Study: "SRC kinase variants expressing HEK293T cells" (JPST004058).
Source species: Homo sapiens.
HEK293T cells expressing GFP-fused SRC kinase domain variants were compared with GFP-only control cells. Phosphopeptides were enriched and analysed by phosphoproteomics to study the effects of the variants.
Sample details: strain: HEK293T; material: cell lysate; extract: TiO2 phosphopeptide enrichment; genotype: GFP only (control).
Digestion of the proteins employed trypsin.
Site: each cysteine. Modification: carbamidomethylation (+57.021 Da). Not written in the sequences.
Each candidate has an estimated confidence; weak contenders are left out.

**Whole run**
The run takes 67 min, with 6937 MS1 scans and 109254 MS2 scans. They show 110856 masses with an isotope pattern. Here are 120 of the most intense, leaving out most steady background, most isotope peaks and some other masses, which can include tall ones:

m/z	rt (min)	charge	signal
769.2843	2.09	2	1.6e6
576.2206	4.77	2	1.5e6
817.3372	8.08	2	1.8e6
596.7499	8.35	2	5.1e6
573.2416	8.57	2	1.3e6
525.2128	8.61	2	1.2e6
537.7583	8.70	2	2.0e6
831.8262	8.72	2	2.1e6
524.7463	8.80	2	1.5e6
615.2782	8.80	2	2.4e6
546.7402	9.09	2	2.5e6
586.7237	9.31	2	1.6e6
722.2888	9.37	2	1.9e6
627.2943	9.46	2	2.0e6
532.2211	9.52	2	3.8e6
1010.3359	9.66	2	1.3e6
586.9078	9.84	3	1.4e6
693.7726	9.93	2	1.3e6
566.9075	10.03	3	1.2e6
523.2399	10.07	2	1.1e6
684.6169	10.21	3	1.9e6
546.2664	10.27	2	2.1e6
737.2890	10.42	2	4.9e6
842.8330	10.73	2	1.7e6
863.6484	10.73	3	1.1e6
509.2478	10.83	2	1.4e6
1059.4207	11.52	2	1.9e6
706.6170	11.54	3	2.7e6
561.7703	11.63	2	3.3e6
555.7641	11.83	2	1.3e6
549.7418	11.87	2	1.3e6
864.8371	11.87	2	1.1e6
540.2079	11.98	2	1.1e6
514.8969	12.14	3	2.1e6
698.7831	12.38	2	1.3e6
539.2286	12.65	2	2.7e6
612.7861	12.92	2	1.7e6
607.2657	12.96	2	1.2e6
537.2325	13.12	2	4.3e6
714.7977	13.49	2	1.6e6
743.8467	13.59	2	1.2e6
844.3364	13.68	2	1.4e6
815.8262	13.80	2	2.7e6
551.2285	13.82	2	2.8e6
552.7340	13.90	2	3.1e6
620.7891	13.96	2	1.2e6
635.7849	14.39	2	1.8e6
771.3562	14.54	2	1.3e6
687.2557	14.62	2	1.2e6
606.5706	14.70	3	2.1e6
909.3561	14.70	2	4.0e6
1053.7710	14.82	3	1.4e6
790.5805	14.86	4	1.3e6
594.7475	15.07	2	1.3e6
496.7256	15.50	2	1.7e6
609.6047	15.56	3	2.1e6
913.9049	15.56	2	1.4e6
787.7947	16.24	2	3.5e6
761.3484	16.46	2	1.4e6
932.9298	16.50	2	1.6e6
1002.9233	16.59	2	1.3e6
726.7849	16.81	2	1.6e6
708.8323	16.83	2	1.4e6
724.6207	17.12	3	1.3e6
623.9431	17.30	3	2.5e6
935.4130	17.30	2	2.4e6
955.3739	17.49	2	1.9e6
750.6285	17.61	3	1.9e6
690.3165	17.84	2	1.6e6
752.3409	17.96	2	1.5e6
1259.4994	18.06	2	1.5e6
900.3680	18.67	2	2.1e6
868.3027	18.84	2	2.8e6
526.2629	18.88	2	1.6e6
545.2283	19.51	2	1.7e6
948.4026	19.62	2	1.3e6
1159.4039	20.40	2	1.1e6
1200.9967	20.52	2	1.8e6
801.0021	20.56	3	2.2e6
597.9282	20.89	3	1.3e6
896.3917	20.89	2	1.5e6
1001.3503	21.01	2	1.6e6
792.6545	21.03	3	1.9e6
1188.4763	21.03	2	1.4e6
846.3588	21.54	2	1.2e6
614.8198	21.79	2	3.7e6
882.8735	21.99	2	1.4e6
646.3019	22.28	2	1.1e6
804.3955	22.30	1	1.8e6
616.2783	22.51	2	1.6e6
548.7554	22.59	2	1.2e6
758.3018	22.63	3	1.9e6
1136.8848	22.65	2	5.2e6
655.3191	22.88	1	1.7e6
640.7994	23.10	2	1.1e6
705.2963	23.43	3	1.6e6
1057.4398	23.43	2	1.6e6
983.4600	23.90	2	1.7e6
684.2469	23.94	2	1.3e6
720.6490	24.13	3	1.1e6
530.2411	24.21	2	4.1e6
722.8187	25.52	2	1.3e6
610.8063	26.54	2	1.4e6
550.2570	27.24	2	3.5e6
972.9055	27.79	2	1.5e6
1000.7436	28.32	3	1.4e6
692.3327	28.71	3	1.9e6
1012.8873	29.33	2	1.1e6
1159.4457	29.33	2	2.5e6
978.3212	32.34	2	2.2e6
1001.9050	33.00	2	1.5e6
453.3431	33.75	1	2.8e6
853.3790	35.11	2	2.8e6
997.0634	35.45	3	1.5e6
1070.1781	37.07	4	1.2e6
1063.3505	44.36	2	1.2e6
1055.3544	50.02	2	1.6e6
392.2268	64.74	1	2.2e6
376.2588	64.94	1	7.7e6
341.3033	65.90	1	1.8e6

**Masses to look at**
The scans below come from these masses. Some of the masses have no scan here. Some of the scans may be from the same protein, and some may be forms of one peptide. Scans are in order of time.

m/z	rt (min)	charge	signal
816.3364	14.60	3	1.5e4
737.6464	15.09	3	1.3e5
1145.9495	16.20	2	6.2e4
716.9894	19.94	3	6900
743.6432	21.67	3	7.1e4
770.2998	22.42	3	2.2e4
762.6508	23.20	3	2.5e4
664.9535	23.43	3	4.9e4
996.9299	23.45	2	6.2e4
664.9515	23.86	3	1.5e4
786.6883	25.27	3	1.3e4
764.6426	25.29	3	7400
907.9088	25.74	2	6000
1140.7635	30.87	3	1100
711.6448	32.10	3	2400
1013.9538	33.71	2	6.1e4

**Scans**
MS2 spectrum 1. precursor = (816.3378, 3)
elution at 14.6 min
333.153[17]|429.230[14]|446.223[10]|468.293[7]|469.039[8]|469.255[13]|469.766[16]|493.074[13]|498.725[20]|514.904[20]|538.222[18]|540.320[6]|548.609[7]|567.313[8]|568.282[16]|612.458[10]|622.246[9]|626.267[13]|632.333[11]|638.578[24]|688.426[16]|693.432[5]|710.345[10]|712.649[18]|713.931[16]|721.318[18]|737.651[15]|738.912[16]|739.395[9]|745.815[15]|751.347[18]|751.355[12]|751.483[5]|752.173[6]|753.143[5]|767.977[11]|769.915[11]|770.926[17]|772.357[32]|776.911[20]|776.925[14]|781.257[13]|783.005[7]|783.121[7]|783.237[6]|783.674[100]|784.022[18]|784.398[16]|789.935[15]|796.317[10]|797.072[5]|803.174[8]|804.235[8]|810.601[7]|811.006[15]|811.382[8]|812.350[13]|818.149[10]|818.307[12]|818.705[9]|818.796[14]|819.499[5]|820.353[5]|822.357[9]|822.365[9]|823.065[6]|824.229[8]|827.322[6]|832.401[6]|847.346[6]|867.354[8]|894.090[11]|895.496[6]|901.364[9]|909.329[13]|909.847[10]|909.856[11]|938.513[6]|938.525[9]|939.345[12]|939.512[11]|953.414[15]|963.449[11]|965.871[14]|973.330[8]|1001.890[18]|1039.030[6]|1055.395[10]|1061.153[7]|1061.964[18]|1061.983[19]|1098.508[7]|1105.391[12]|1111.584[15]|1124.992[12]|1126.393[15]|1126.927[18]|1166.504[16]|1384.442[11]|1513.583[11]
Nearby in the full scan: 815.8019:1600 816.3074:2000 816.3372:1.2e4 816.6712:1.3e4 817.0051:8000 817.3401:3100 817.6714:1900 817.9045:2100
Likeliest peptide: RQRGS(+79.97)ETGS(+79.97)ETHESDLAPSDK 30%; alternatively RQRGS(+79.97)ETGSET(+79.97)HESDLAPSDK 25%; alternatively RQRGSETGS(+79.97)ET(+79.97)HESDLAPSDK 15%; alternatively RQRGS(+79.97)ET(+79.97)GSETHESDLAPSDK 15%
Same sequence; the site is what is uncertain.
From: Protein PRRC2A (PRRC2A, P48634), if the peptide is right
Ions assigned for the leading candidate:
333.153	b5++
446.223	y4+
567.313	b5-H3PO4+
626.267	b11-H3PO4++
783.674	prec-H3PO4+++
827.322	y15++
832.401	y8+
909.329	b15++
965.871	b16++
1098.508	y10+

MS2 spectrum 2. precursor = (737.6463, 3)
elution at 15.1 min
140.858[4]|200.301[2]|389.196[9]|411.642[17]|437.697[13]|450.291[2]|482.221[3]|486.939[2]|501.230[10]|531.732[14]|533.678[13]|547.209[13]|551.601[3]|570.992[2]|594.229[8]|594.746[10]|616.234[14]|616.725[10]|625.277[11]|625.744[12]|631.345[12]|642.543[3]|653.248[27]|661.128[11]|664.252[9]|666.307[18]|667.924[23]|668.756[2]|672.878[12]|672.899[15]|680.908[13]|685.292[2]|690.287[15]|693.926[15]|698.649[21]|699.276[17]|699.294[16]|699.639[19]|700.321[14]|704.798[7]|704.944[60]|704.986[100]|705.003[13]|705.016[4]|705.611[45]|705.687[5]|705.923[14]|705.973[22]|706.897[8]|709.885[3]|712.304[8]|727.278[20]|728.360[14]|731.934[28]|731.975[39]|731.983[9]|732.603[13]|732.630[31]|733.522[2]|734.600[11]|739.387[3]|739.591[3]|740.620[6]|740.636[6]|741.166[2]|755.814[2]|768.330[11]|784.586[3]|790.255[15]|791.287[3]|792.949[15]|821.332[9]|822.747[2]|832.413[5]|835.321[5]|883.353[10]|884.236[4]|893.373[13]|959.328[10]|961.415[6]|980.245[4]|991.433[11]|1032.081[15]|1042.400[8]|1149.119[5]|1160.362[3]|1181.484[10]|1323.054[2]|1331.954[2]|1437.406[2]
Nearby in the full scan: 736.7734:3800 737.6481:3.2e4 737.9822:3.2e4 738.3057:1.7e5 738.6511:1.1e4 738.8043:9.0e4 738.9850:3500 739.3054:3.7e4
Likeliest peptide: QRGSETGSET(+79.97)HESDLAPSDK 40%; alternatively QRGSETGS(+79.97)ETHESDLAPSDK 20%; alternatively QRGS(+79.97)ETGSETHESDLAPSDK 20%; alternatively QRGSET(+79.97)GSETHESDLAPSDK 10%
Same sequence; the site is what is uncertain.
From: Protein PRRC2A (PRRC2A, P48634)
Ions assigned for the leading candidate:
625.744	b11++
699.294	b7-NH3+
704.798	y12++
704.986	prec-H3PO4+++
728.360	y7-NH3+
731.975	prec-NH3+++
791.287	b14++
832.413	y8+
883.353	b16++

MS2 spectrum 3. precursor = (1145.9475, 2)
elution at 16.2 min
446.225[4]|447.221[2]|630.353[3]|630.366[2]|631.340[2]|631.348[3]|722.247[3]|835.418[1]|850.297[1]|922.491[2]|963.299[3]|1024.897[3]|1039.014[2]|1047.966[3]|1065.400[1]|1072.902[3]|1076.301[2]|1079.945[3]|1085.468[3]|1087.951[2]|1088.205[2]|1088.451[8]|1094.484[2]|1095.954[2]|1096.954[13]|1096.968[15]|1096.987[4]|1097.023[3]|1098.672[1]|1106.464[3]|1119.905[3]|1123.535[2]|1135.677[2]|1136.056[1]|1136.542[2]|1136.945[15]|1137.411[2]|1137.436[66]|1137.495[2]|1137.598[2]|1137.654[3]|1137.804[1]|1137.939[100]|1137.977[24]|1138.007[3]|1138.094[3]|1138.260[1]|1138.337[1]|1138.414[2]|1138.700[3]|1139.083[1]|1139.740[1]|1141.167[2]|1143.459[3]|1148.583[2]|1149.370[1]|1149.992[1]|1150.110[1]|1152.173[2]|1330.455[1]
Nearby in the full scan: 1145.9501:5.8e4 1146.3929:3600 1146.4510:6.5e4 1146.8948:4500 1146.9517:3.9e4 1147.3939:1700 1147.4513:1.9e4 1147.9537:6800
Likeliest peptide: QRGS(+79.97)ETGS(+79.97)ETHESDLAPSDK 35%; alternatively QRGS(+79.97)ET(+79.97)GSETHESDLAPSDK 15%; alternatively QRGS(+79.97)ETGSETHES(+79.97)DLAPSDK 10%; alternatively QRGSET(+79.97)GS(+79.97)ETHESDLAPSDK 10%
Same sequence; the site is what is uncertain.
From: Protein PRRC2A (PRRC2A, P48634), if the peptide is right
Ions assigned for the leading candidate:
446.225	y4+
630.353	y6+
722.247	b6-NH3+
963.299	b8+
1072.902	b19++
1096.954	prec-H3PO4++
1136.945	prec-H2O++
1137.436	prec-NH3++
1330.455	b11+

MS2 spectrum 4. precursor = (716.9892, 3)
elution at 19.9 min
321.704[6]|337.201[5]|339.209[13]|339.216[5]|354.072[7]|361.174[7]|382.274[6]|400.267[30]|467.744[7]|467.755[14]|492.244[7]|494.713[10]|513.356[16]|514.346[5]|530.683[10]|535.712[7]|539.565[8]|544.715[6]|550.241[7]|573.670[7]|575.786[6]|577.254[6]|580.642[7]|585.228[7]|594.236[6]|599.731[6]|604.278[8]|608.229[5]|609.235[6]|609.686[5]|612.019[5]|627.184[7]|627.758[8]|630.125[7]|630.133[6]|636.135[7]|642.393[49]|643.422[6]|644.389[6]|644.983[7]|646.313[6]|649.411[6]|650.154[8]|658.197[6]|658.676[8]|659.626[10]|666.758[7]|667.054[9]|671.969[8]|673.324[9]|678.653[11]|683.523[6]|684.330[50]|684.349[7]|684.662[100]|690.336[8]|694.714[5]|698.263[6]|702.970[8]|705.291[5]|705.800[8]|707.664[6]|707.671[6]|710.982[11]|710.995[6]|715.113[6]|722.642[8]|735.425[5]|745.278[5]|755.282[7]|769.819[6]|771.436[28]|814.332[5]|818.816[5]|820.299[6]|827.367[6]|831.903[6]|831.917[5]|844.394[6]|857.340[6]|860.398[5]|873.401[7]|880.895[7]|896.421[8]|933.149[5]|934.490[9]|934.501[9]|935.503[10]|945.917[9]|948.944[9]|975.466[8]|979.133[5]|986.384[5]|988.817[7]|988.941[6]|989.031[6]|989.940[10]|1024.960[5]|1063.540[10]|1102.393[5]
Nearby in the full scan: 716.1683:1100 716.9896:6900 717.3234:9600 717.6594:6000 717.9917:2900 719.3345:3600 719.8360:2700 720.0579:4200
Likeliest peptide: TASETRS(+79.97)EGSEYEEIPKR 70%; alternatively TASETRSEGS(+79.97)EYEEIPKR 20%; alternatively TASET(+79.97)RSEGSEYEEIPKR 5%
Same sequence; the site is what is uncertain.
From: Protein PRRC2A (PRRC2A, P48634)
Ions assigned for the leading candidate:
321.704	y5++
354.072	internal-S(+79.97)EG
400.267	y3+
467.755	y7++
494.713	b10-H3PO4++
513.356	y4+
575.786	y9++
608.229	b11++
642.393	y5+
646.313	b6+
659.626	y16+++
684.330	prec-H3PO4+++
684.662	prec-H3PO4+++ iso1
705.291	b13-H3PO4++
710.982	prec-H2O+++
745.278	b13-H2O++
769.819	b14-H3PO4++
771.436	y6+
818.816	b14++
831.903	y14-H3PO4++
880.895	y14++
896.421	y15-H3PO4++
934.501	y7+
935.503	y7+ iso1
975.466	y17-H3PO4++
988.941	y16++
1063.540	y8+

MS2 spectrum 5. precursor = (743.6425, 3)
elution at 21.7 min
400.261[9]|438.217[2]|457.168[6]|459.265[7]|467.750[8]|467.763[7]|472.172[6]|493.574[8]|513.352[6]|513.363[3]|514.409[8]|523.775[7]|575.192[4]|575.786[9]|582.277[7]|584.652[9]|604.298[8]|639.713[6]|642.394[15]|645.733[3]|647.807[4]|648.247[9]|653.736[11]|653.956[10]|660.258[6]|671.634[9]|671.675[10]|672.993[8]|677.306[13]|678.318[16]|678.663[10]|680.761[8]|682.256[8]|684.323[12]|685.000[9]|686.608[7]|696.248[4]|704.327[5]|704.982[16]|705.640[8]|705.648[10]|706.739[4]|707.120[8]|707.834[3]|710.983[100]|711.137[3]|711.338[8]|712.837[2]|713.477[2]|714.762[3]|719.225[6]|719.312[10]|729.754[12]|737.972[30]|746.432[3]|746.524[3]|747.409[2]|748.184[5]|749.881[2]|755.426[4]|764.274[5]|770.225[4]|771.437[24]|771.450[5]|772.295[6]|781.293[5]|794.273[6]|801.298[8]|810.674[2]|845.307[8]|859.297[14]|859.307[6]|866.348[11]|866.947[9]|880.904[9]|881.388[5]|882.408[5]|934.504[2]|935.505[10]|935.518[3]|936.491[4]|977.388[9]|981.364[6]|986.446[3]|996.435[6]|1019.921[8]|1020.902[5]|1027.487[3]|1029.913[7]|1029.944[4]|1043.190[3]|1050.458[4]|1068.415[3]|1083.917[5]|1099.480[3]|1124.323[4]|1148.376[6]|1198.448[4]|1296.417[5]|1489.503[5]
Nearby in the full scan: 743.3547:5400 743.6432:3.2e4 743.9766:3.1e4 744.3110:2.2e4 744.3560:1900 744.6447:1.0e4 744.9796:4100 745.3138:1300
Likeliest peptide: T(+79.97)ASETRS(+79.97)EGSEYEEIPKR 40%; alternatively TAS(+79.97)ETRS(+79.97)EGSEYEEIPKR 25%; alternatively T(+79.97)ASET(+79.97)RSEGSEYEEIPKR 15%; alternatively T(+79.97)AS(+79.97)ETRSEGSEYEEIPKR 10%
Same sequence; the site is what is uncertain.
From: Protein PRRC2A (PRRC2A, P48634)
Ions assigned for the leading candidate:
400.261	y3+
467.750	y7++
513.352	y4+
575.786	y9++
604.298	y10++
642.394	y5+
680.761	b12-H3PO4++
710.983	prec-H3PO4+++
729.754	b12++
737.972	prec-NH3+++
771.437	y6+
794.273	b13++
866.348	b15-H3PO4++
880.904	y14++
934.504	y7+
981.364	b9-H3PO4+
1068.415	b10-H3PO4+
1148.376	b10-H2O+

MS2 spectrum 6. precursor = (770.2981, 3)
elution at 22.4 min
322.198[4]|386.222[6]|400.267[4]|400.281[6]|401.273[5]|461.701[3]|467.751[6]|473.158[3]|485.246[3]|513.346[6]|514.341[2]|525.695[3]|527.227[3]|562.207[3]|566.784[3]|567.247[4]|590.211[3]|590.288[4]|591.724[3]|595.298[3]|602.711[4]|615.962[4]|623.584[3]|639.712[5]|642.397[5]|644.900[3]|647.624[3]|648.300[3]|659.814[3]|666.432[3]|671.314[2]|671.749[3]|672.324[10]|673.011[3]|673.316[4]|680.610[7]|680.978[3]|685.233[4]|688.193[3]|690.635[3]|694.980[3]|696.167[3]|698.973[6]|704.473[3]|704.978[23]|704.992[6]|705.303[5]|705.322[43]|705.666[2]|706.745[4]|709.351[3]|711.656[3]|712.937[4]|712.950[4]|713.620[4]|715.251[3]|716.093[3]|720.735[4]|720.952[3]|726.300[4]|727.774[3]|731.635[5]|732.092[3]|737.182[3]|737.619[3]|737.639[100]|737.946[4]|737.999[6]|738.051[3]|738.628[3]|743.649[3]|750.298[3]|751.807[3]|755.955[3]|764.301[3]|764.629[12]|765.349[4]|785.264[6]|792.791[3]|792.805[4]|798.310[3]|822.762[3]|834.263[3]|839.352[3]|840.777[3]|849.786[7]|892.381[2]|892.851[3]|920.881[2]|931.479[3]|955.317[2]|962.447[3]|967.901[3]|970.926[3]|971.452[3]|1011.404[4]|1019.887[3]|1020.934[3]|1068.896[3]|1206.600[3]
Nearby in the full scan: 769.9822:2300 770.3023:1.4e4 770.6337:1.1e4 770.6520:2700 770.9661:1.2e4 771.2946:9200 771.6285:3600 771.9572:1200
Likeliest peptide: TAS(+79.97)ETRS(+79.97)EGS(+79.97)EYEEIPKR 35%; alternatively T(+79.97)ASETRS(+79.97)EGS(+79.97)EYEEIPKR 25%; alternatively TAS(+79.97)ET(+79.97)RSEGS(+79.97)EYEEIPKR 15%; alternatively T(+79.97)ASET(+79.97)RSEGS(+79.97)EYEEIPKR 10%
Same sequence; the site is what is uncertain.
From: Protein PRRC2A (PRRC2A, P48634)
Ions assigned for the leading candidate:
386.222	y6++
400.267	y3+
467.751	y7++
513.346	y4+
566.784	y9-H3PO4++
595.298	y10-H3PO4++
642.397	y5+
659.814	y11-H3PO4++
688.193	b11++
712.937	y16+++
720.735	b12-H3PO4++
737.639	prec-H3PO4+++
764.301	prec-H2O+++
764.629	prec-NH3+++
785.264	b13-H3PO4++
834.263	b13++
849.786	b14-H3PO4++
920.881	y14++
955.317	b15++
1068.896	y16++

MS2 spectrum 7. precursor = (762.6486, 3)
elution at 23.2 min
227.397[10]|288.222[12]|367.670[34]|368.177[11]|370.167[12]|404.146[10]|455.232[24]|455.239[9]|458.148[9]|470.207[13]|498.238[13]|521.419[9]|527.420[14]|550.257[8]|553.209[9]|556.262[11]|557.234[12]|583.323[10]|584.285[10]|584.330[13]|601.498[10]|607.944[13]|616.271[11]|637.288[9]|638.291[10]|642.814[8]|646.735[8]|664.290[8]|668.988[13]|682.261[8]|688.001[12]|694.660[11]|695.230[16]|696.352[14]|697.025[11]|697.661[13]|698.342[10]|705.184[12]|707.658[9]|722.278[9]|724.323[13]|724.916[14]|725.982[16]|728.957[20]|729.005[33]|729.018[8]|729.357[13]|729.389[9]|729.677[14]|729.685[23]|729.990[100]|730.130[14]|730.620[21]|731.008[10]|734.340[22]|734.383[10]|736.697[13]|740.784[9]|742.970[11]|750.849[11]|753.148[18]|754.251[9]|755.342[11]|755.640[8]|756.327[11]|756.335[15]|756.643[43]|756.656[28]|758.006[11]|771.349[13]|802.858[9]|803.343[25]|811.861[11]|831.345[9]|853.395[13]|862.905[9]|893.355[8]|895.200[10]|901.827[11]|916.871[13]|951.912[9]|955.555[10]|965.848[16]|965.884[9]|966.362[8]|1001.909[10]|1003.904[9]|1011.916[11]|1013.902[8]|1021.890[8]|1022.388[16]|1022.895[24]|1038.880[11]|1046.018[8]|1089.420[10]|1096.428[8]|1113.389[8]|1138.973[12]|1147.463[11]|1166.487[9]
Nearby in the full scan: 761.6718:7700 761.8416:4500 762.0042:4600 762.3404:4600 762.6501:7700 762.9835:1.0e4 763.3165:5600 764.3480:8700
Likeliest peptide: GRTAS(+79.97)ETRS(+79.97)EGSEYEEIPK 35%; alternatively GRT(+79.97)ASETRS(+79.97)EGSEYEEIPK 20%; alternatively GRTAS(+79.97)ETRSEGS(+79.97)EYEEIPK 10%; alternatively GRT(+79.97)ASETRSEGS(+79.97)EYEEIPK 5%
Same sequence; the site is what is uncertain.
From: Protein PRRC2A (PRRC2A, P48634), if the peptide is right
Ions assigned for the leading candidate:
455.239	b5-H3PO4+
470.207	b8++
553.209	b5+
584.285	b6-H3PO4+
646.735	b11++
682.261	b6+
729.990	prec-H3PO4+++
756.643	prec-H2O+++
802.858	y13++
1021.890	b17++
1022.388	b17++ iso1
1022.895	b17++ iso2

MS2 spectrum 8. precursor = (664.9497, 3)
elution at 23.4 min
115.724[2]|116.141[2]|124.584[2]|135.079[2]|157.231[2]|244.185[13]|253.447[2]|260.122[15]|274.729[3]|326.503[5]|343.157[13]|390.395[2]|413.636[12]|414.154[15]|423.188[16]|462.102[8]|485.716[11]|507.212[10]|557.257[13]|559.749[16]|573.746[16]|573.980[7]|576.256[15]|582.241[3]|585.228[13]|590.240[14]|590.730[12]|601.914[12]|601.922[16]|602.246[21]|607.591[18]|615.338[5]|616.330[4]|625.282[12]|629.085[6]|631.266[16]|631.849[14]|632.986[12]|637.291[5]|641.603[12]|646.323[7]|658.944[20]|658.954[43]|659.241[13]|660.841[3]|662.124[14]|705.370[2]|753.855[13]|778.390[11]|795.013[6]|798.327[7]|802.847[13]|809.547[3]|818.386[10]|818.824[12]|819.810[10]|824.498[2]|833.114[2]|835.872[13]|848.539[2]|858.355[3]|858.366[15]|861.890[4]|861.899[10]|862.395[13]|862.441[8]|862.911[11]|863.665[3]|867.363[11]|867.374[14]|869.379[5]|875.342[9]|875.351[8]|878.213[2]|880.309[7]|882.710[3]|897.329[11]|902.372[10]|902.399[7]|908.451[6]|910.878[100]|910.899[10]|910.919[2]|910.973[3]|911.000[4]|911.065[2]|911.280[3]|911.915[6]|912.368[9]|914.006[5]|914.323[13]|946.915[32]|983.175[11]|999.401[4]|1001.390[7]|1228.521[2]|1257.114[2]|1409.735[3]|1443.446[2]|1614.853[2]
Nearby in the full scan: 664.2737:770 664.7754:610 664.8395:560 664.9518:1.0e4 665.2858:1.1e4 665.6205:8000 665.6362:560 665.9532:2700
Likeliest peptide: TASETRSEGS(+79.97)EYEEIPK 85%
From: Protein PRRC2A (PRRC2A, P48634)
Ions assigned:
260.122	b3+
423.188	b8-NH3++
607.591	y15+++
615.338	y5+
625.282	y11-H3PO4++
631.266	y16+++
646.323	b6+
658.954	prec-H2O+++
753.855	y13-H3PO4++
778.390	y6+
802.847	y13++
818.386	y14-H3PO4++
858.366	y14-H2O++
861.899	y15-H3PO4++
862.395	b8+
867.363	y14++
875.342	b15++
902.372	b9-NH3+
910.878	y15++

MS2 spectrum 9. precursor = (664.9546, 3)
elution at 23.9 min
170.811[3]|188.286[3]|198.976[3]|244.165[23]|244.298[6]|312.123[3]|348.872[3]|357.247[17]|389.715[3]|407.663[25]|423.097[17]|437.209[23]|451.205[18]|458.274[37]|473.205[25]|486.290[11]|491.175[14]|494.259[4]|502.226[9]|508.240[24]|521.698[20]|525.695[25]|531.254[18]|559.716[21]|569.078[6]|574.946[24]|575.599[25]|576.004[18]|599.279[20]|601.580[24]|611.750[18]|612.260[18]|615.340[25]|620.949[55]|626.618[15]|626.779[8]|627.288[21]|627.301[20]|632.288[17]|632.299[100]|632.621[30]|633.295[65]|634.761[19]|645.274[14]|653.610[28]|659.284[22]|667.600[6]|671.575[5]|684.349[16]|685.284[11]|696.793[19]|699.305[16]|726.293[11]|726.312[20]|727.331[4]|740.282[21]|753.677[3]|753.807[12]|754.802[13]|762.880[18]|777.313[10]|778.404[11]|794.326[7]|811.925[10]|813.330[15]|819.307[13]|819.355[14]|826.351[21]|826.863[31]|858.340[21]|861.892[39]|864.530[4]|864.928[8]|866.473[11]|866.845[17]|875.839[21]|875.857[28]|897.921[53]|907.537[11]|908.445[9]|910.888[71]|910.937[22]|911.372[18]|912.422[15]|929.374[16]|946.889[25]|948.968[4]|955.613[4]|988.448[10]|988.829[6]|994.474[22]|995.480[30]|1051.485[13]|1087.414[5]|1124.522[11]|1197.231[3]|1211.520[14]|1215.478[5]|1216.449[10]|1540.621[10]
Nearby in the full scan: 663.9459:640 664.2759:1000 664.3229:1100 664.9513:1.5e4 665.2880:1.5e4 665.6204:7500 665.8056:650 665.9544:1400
Same precursor as scan 8 and at about the same time. A modification may sit on another residue here, which would move the fragments between the two sites. Shared peaks include that scan's y5+, y6+ and y15++.
Likeliest peptide: TAS(+79.97)ETRSEGSEYEEIPK 50%; alternatively TASET(+79.97)RSEGSEYEEIPK 30%; alternatively TASETRS(+79.97)EGSEYEEIPK 15%
Same sequence; the site is what is uncertain.
From: Protein PRRC2A (PRRC2A, P48634)
Ions assigned for the leading candidate:
244.165	y2+
357.247	y3+
451.205	b9-H3PO4++
486.290	y4+
615.340	y5+
632.288	prec-H3PO4+++
632.621	prec-H3PO4+++ iso1
659.284	prec-NH3+++
726.293	b6+
778.404	y6+
813.330	b7+
826.351	b15-H3PO4++
861.892	y15-H3PO4++
866.845	b15-NH3++
910.888	y15++
988.448	b10-H3PO4+
994.474	y8+
1051.485	y9+

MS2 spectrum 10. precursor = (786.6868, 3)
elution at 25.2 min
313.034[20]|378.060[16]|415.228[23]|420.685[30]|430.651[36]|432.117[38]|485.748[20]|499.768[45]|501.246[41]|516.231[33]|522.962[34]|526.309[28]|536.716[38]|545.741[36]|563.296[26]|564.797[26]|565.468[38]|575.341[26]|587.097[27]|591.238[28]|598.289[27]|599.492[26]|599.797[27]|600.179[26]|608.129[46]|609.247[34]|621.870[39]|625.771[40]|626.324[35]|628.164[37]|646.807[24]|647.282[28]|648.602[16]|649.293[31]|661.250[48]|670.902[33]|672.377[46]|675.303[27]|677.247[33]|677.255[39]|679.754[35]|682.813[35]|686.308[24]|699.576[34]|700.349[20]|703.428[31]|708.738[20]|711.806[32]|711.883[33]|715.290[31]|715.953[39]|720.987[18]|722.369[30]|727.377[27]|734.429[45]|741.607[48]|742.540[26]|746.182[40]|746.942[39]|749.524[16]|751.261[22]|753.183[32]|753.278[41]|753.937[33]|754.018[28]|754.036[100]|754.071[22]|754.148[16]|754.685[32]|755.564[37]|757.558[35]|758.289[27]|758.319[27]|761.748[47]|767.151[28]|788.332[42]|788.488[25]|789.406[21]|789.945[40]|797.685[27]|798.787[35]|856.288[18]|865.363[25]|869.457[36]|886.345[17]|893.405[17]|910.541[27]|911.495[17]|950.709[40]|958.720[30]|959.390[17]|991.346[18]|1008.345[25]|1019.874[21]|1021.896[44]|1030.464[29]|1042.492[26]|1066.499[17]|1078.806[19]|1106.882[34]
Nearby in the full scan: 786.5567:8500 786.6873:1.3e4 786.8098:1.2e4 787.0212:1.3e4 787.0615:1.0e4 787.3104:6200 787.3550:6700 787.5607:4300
Likeliest peptide: S(+79.97)AASREDLVGPEVGAS(+79.97)PQSGRK 70%; alternatively SAAS(+79.97)REDLVGPEVGAS(+79.97)PQSGRK 20%
Same sequence; the site is what is uncertain.
From: Ras-specific guanine nucleotide-releasing factor RalGPS2 (RALGPS2, Q86X27)
Ions assigned for the leading candidate:
598.289	y11++
626.324	y13-H3PO4++
646.807	y12++
672.377	y6+
675.303	y13++
754.036	prec-H3PO4+++
869.457	y9-H3PO4+
893.405	y8-NH3+
1066.499	y10+

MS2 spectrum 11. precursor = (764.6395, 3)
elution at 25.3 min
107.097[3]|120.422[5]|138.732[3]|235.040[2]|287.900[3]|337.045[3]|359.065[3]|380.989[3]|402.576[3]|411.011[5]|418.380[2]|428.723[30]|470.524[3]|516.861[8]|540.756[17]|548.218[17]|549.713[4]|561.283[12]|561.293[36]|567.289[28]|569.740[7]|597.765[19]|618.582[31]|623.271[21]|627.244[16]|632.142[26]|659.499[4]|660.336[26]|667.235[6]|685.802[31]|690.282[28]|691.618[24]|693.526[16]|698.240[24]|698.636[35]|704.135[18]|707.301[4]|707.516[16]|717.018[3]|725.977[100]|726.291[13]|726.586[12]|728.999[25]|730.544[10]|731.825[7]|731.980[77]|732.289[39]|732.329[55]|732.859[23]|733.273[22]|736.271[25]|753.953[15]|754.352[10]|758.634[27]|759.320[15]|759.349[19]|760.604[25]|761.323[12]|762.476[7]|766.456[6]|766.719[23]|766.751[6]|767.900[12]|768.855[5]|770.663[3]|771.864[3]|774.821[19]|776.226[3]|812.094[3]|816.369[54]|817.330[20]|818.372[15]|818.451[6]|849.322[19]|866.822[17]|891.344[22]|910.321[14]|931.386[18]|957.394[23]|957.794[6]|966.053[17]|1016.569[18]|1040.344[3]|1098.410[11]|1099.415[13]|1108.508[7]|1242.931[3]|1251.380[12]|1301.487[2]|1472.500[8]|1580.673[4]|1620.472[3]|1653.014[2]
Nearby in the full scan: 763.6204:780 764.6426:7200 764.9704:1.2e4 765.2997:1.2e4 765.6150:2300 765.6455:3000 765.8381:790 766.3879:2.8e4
Likeliest peptide: none found

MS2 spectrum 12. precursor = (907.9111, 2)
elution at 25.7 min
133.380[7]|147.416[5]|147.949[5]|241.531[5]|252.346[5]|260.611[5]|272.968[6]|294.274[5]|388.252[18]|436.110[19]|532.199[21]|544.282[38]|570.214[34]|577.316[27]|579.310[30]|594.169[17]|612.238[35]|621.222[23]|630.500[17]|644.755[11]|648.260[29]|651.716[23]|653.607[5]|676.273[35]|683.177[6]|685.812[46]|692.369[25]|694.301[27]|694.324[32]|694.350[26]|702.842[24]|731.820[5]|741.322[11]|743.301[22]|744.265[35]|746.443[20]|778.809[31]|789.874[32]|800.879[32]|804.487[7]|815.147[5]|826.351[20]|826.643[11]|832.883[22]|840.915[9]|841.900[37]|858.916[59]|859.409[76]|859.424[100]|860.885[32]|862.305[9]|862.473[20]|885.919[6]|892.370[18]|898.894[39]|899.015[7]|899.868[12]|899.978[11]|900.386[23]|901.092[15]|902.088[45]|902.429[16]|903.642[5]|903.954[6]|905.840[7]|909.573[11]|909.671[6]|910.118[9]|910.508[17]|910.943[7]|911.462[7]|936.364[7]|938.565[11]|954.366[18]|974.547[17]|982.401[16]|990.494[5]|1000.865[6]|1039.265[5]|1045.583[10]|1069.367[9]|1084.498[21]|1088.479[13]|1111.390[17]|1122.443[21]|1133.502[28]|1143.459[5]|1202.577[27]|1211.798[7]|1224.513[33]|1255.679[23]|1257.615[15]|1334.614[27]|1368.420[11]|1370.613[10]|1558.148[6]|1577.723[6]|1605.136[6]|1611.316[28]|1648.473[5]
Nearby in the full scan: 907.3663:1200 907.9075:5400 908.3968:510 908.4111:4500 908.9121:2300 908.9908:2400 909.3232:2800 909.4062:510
Likeliest peptide: SEDLDNS(+79.97)IDKTEAGIK 85%
From: Structural maintenance of chromosomes protein 3 (SMC3, Q9UQE7)
Ions assigned:
388.252	y4+
579.310	y11-H3PO4++
685.812	y12++
746.443	y7+
858.916	prec-H3PO4++
859.424	prec-H3PO4++ iso1
898.894	prec-H2O++
974.547	y9+
1069.367	b9+
1370.613	y12+

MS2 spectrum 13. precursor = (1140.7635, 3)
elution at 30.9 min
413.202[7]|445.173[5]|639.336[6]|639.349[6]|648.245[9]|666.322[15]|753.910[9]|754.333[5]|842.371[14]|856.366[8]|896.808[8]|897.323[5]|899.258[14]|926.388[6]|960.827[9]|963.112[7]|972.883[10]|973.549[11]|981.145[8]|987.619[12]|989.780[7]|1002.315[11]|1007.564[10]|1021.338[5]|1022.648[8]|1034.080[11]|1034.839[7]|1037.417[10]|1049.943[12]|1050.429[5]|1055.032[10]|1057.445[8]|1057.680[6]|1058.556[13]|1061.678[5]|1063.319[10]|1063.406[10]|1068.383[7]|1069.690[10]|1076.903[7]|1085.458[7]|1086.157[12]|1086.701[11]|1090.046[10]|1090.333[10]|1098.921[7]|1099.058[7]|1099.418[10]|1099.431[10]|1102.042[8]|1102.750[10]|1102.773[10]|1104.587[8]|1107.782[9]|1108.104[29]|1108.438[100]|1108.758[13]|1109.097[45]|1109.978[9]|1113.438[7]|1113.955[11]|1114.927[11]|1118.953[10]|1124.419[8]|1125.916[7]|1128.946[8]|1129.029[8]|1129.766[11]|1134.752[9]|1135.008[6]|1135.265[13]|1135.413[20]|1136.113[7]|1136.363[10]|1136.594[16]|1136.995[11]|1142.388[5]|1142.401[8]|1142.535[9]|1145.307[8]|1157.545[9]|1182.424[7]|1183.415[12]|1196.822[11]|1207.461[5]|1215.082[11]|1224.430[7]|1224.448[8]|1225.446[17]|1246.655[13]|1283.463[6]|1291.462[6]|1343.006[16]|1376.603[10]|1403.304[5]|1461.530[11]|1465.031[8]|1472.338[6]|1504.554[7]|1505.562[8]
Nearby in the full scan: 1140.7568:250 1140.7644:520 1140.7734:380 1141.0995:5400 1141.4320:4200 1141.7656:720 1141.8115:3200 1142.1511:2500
Likeliest peptide: SPDLSNQNSDQANEEWET(+79.97)AS(+79.97)ESSDFTSER 30%; alternatively SPDLSNQNS(+79.97)DQANEEWETAS(+79.97)ESSDFTSER 15%; alternatively S(+79.97)PDLSNQNSDQANEEWETAS(+79.97)ESSDFTSER 15%; alternatively SPDLS(+79.97)NQNSDQANEEWETAS(+79.97)ESSDFTSER 10%
Same sequence; the site is what is uncertain.
From: Protein PRRC2A (PRRC2A, P48634), if the peptide is right
Ions assigned for the leading candidate:
413.202	b4+
648.245	y11++
754.333	y6+
856.366	b8+
926.388	b9-NH3+
960.827	y15++
1057.445	y9+
1108.104	prec-H3PO4+++
1108.438	prec-H3PO4+++ iso1
1134.752	prec-H2O+++
1224.448	y10+
1504.554	y25++

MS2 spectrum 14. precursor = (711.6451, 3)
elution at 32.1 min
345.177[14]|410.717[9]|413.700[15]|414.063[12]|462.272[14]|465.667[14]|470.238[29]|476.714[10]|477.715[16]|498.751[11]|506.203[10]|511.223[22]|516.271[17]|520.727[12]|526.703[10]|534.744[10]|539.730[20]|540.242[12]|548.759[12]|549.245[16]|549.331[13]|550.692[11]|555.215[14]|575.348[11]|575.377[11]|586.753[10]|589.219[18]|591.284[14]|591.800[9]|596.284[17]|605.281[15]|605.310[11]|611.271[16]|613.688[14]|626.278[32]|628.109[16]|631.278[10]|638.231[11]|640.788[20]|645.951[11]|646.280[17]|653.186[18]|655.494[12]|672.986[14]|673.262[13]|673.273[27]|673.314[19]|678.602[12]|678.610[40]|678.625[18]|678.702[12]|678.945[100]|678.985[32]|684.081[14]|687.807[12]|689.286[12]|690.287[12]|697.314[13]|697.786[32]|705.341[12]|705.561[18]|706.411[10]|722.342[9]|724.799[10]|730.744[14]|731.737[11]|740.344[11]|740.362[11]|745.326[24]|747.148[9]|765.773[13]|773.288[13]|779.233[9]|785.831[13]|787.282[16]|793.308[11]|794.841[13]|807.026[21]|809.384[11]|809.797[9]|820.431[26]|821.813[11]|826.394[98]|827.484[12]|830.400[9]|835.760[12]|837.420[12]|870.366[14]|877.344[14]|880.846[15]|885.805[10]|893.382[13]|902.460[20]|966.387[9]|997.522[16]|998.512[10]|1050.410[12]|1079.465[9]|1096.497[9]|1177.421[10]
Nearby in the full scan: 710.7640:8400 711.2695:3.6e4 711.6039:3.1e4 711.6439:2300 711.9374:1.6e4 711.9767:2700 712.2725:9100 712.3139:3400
Likeliest peptide: IIHGSES(+79.97)MDSGISLDNSYK 45%; alternatively IIHGS(+79.97)ESMDSGISLDNSYK 40%; alternatively IIHGSESMDS(+79.97)GISLDNSYK 5%
Same sequence; the site is what is uncertain.
From: Caspase-3 (CASP3, P42574)
Ions assigned for the leading candidate:
345.177	internal-SGIS
413.700	y7++
470.238	y8++
476.714	b9-H3PO4++
498.751	y9++
605.281	b12-H3PO4++
626.278	y5+
678.985	prec-H3PO4+++
697.786	b13++
705.341	b14-H3PO4++
722.342	y6-NH3+
745.326	b14-H2O++
826.394	y7+

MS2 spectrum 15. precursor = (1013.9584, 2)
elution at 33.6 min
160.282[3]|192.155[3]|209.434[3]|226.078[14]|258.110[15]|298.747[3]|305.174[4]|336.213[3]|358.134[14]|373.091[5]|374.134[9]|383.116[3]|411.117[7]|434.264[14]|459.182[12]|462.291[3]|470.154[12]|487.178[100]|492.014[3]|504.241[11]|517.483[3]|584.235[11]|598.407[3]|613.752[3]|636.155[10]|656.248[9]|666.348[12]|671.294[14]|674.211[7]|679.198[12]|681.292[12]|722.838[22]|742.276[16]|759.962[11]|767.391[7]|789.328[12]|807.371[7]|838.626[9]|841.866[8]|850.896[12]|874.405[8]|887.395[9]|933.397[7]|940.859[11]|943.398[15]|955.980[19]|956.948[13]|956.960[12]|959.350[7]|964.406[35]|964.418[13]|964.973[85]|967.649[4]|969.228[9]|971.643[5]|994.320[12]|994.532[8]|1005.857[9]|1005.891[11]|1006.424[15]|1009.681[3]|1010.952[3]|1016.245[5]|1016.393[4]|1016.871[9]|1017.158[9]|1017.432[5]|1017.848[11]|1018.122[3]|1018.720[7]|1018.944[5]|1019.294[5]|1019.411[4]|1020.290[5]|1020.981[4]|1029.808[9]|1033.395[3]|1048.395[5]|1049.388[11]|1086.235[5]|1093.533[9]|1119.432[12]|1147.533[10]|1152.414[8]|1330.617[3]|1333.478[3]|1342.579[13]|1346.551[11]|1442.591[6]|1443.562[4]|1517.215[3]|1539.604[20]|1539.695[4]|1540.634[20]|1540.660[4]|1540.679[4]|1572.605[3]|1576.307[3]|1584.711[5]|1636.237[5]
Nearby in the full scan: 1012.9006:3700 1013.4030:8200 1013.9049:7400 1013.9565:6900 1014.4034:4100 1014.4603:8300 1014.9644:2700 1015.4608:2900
Likeliest peptide: KETS(+79.97)FGSSENITMTSLSK 25%; alternatively KETSFGS(+79.97)SENITMTSLSK 15%; alternatively KETSFGSS(+79.97)ENITMTSLSK 10%; alternatively KET(+79.97)SFGSSENITMTSLSK 5%
Same sequence; the site is what is uncertain.
From: Synergin gamma (SYNRG, Q9UMZ2), if the peptide is right
Ions assigned for the leading candidate:
434.264	y4+
666.348	y6+
681.292	b12++
964.973	prec-H3PO4++
994.532	y9+
1033.395	b9+

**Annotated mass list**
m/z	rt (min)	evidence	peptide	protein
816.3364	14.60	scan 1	RQRGS(+79.97)ETGS(+79.97)ETHESDLAPSDK (only a guess)	PRRC2A, if the peptide is right
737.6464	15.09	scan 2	QRGSETGSET(+79.97)HESDLAPSDK (site uncertain)	PRRC2A
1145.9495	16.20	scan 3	QRGS(+79.97)ETGS(+79.97)ETHESDLAPSDK (only a guess)	PRRC2A, if the peptide is right
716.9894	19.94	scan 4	TASETRS(+79.97)EGSEYEEIPKR (site uncertain)	PRRC2A
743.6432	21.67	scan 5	T(+79.97)ASETRS(+79.97)EGSEYEEIPKR (site uncertain)	PRRC2A
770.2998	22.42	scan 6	TAS(+79.97)ETRS(+79.97)EGS(+79.97)EYEEIPKR (site uncertain)	PRRC2A
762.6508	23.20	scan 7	GRTAS(+79.97)ETRS(+79.97)EGSEYEEIPK (only a guess)	PRRC2A, if the peptide is right
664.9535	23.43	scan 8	TASETRSEGS(+79.97)EYEEIPK	PRRC2A
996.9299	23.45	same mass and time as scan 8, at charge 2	TASETRSEGS(+79.97)EYEEIPK	PRRC2A
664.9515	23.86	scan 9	TAS(+79.97)ETRSEGSEYEEIPK (site uncertain)	PRRC2A
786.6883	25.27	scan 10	S(+79.97)AASREDLVGPEVGAS(+79.97)PQSGRK (site uncertain)	RALGPS2
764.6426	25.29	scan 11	no label	-
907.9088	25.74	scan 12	SEDLDNS(+79.97)IDKTEAGIK	SMC3
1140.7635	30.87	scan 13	SPDLSNQNSDQANEEWET(+79.97)AS(+79.97)ESSDFTSER (only a guess)	PRRC2A, if the peptide is right
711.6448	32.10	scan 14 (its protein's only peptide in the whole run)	IIHGSES(+79.97)MDSGISLDNSYK (site uncertain)	CASP3 (rests on one peptide)
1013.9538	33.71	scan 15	KETS(+79.97)FGSSENITMTSLSK (only a guess)	SYNRG, if the peptide is right

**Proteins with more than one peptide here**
- Scans 2, 4, 5, 6, 8 and 9: 3 peptides of Protein PRRC2A (PRRC2A, P48634). These scans cover residues 1083-1100 and 1103-1122 of its 2157 residues. Scans 1, 3, 7 and 13 may belong here too.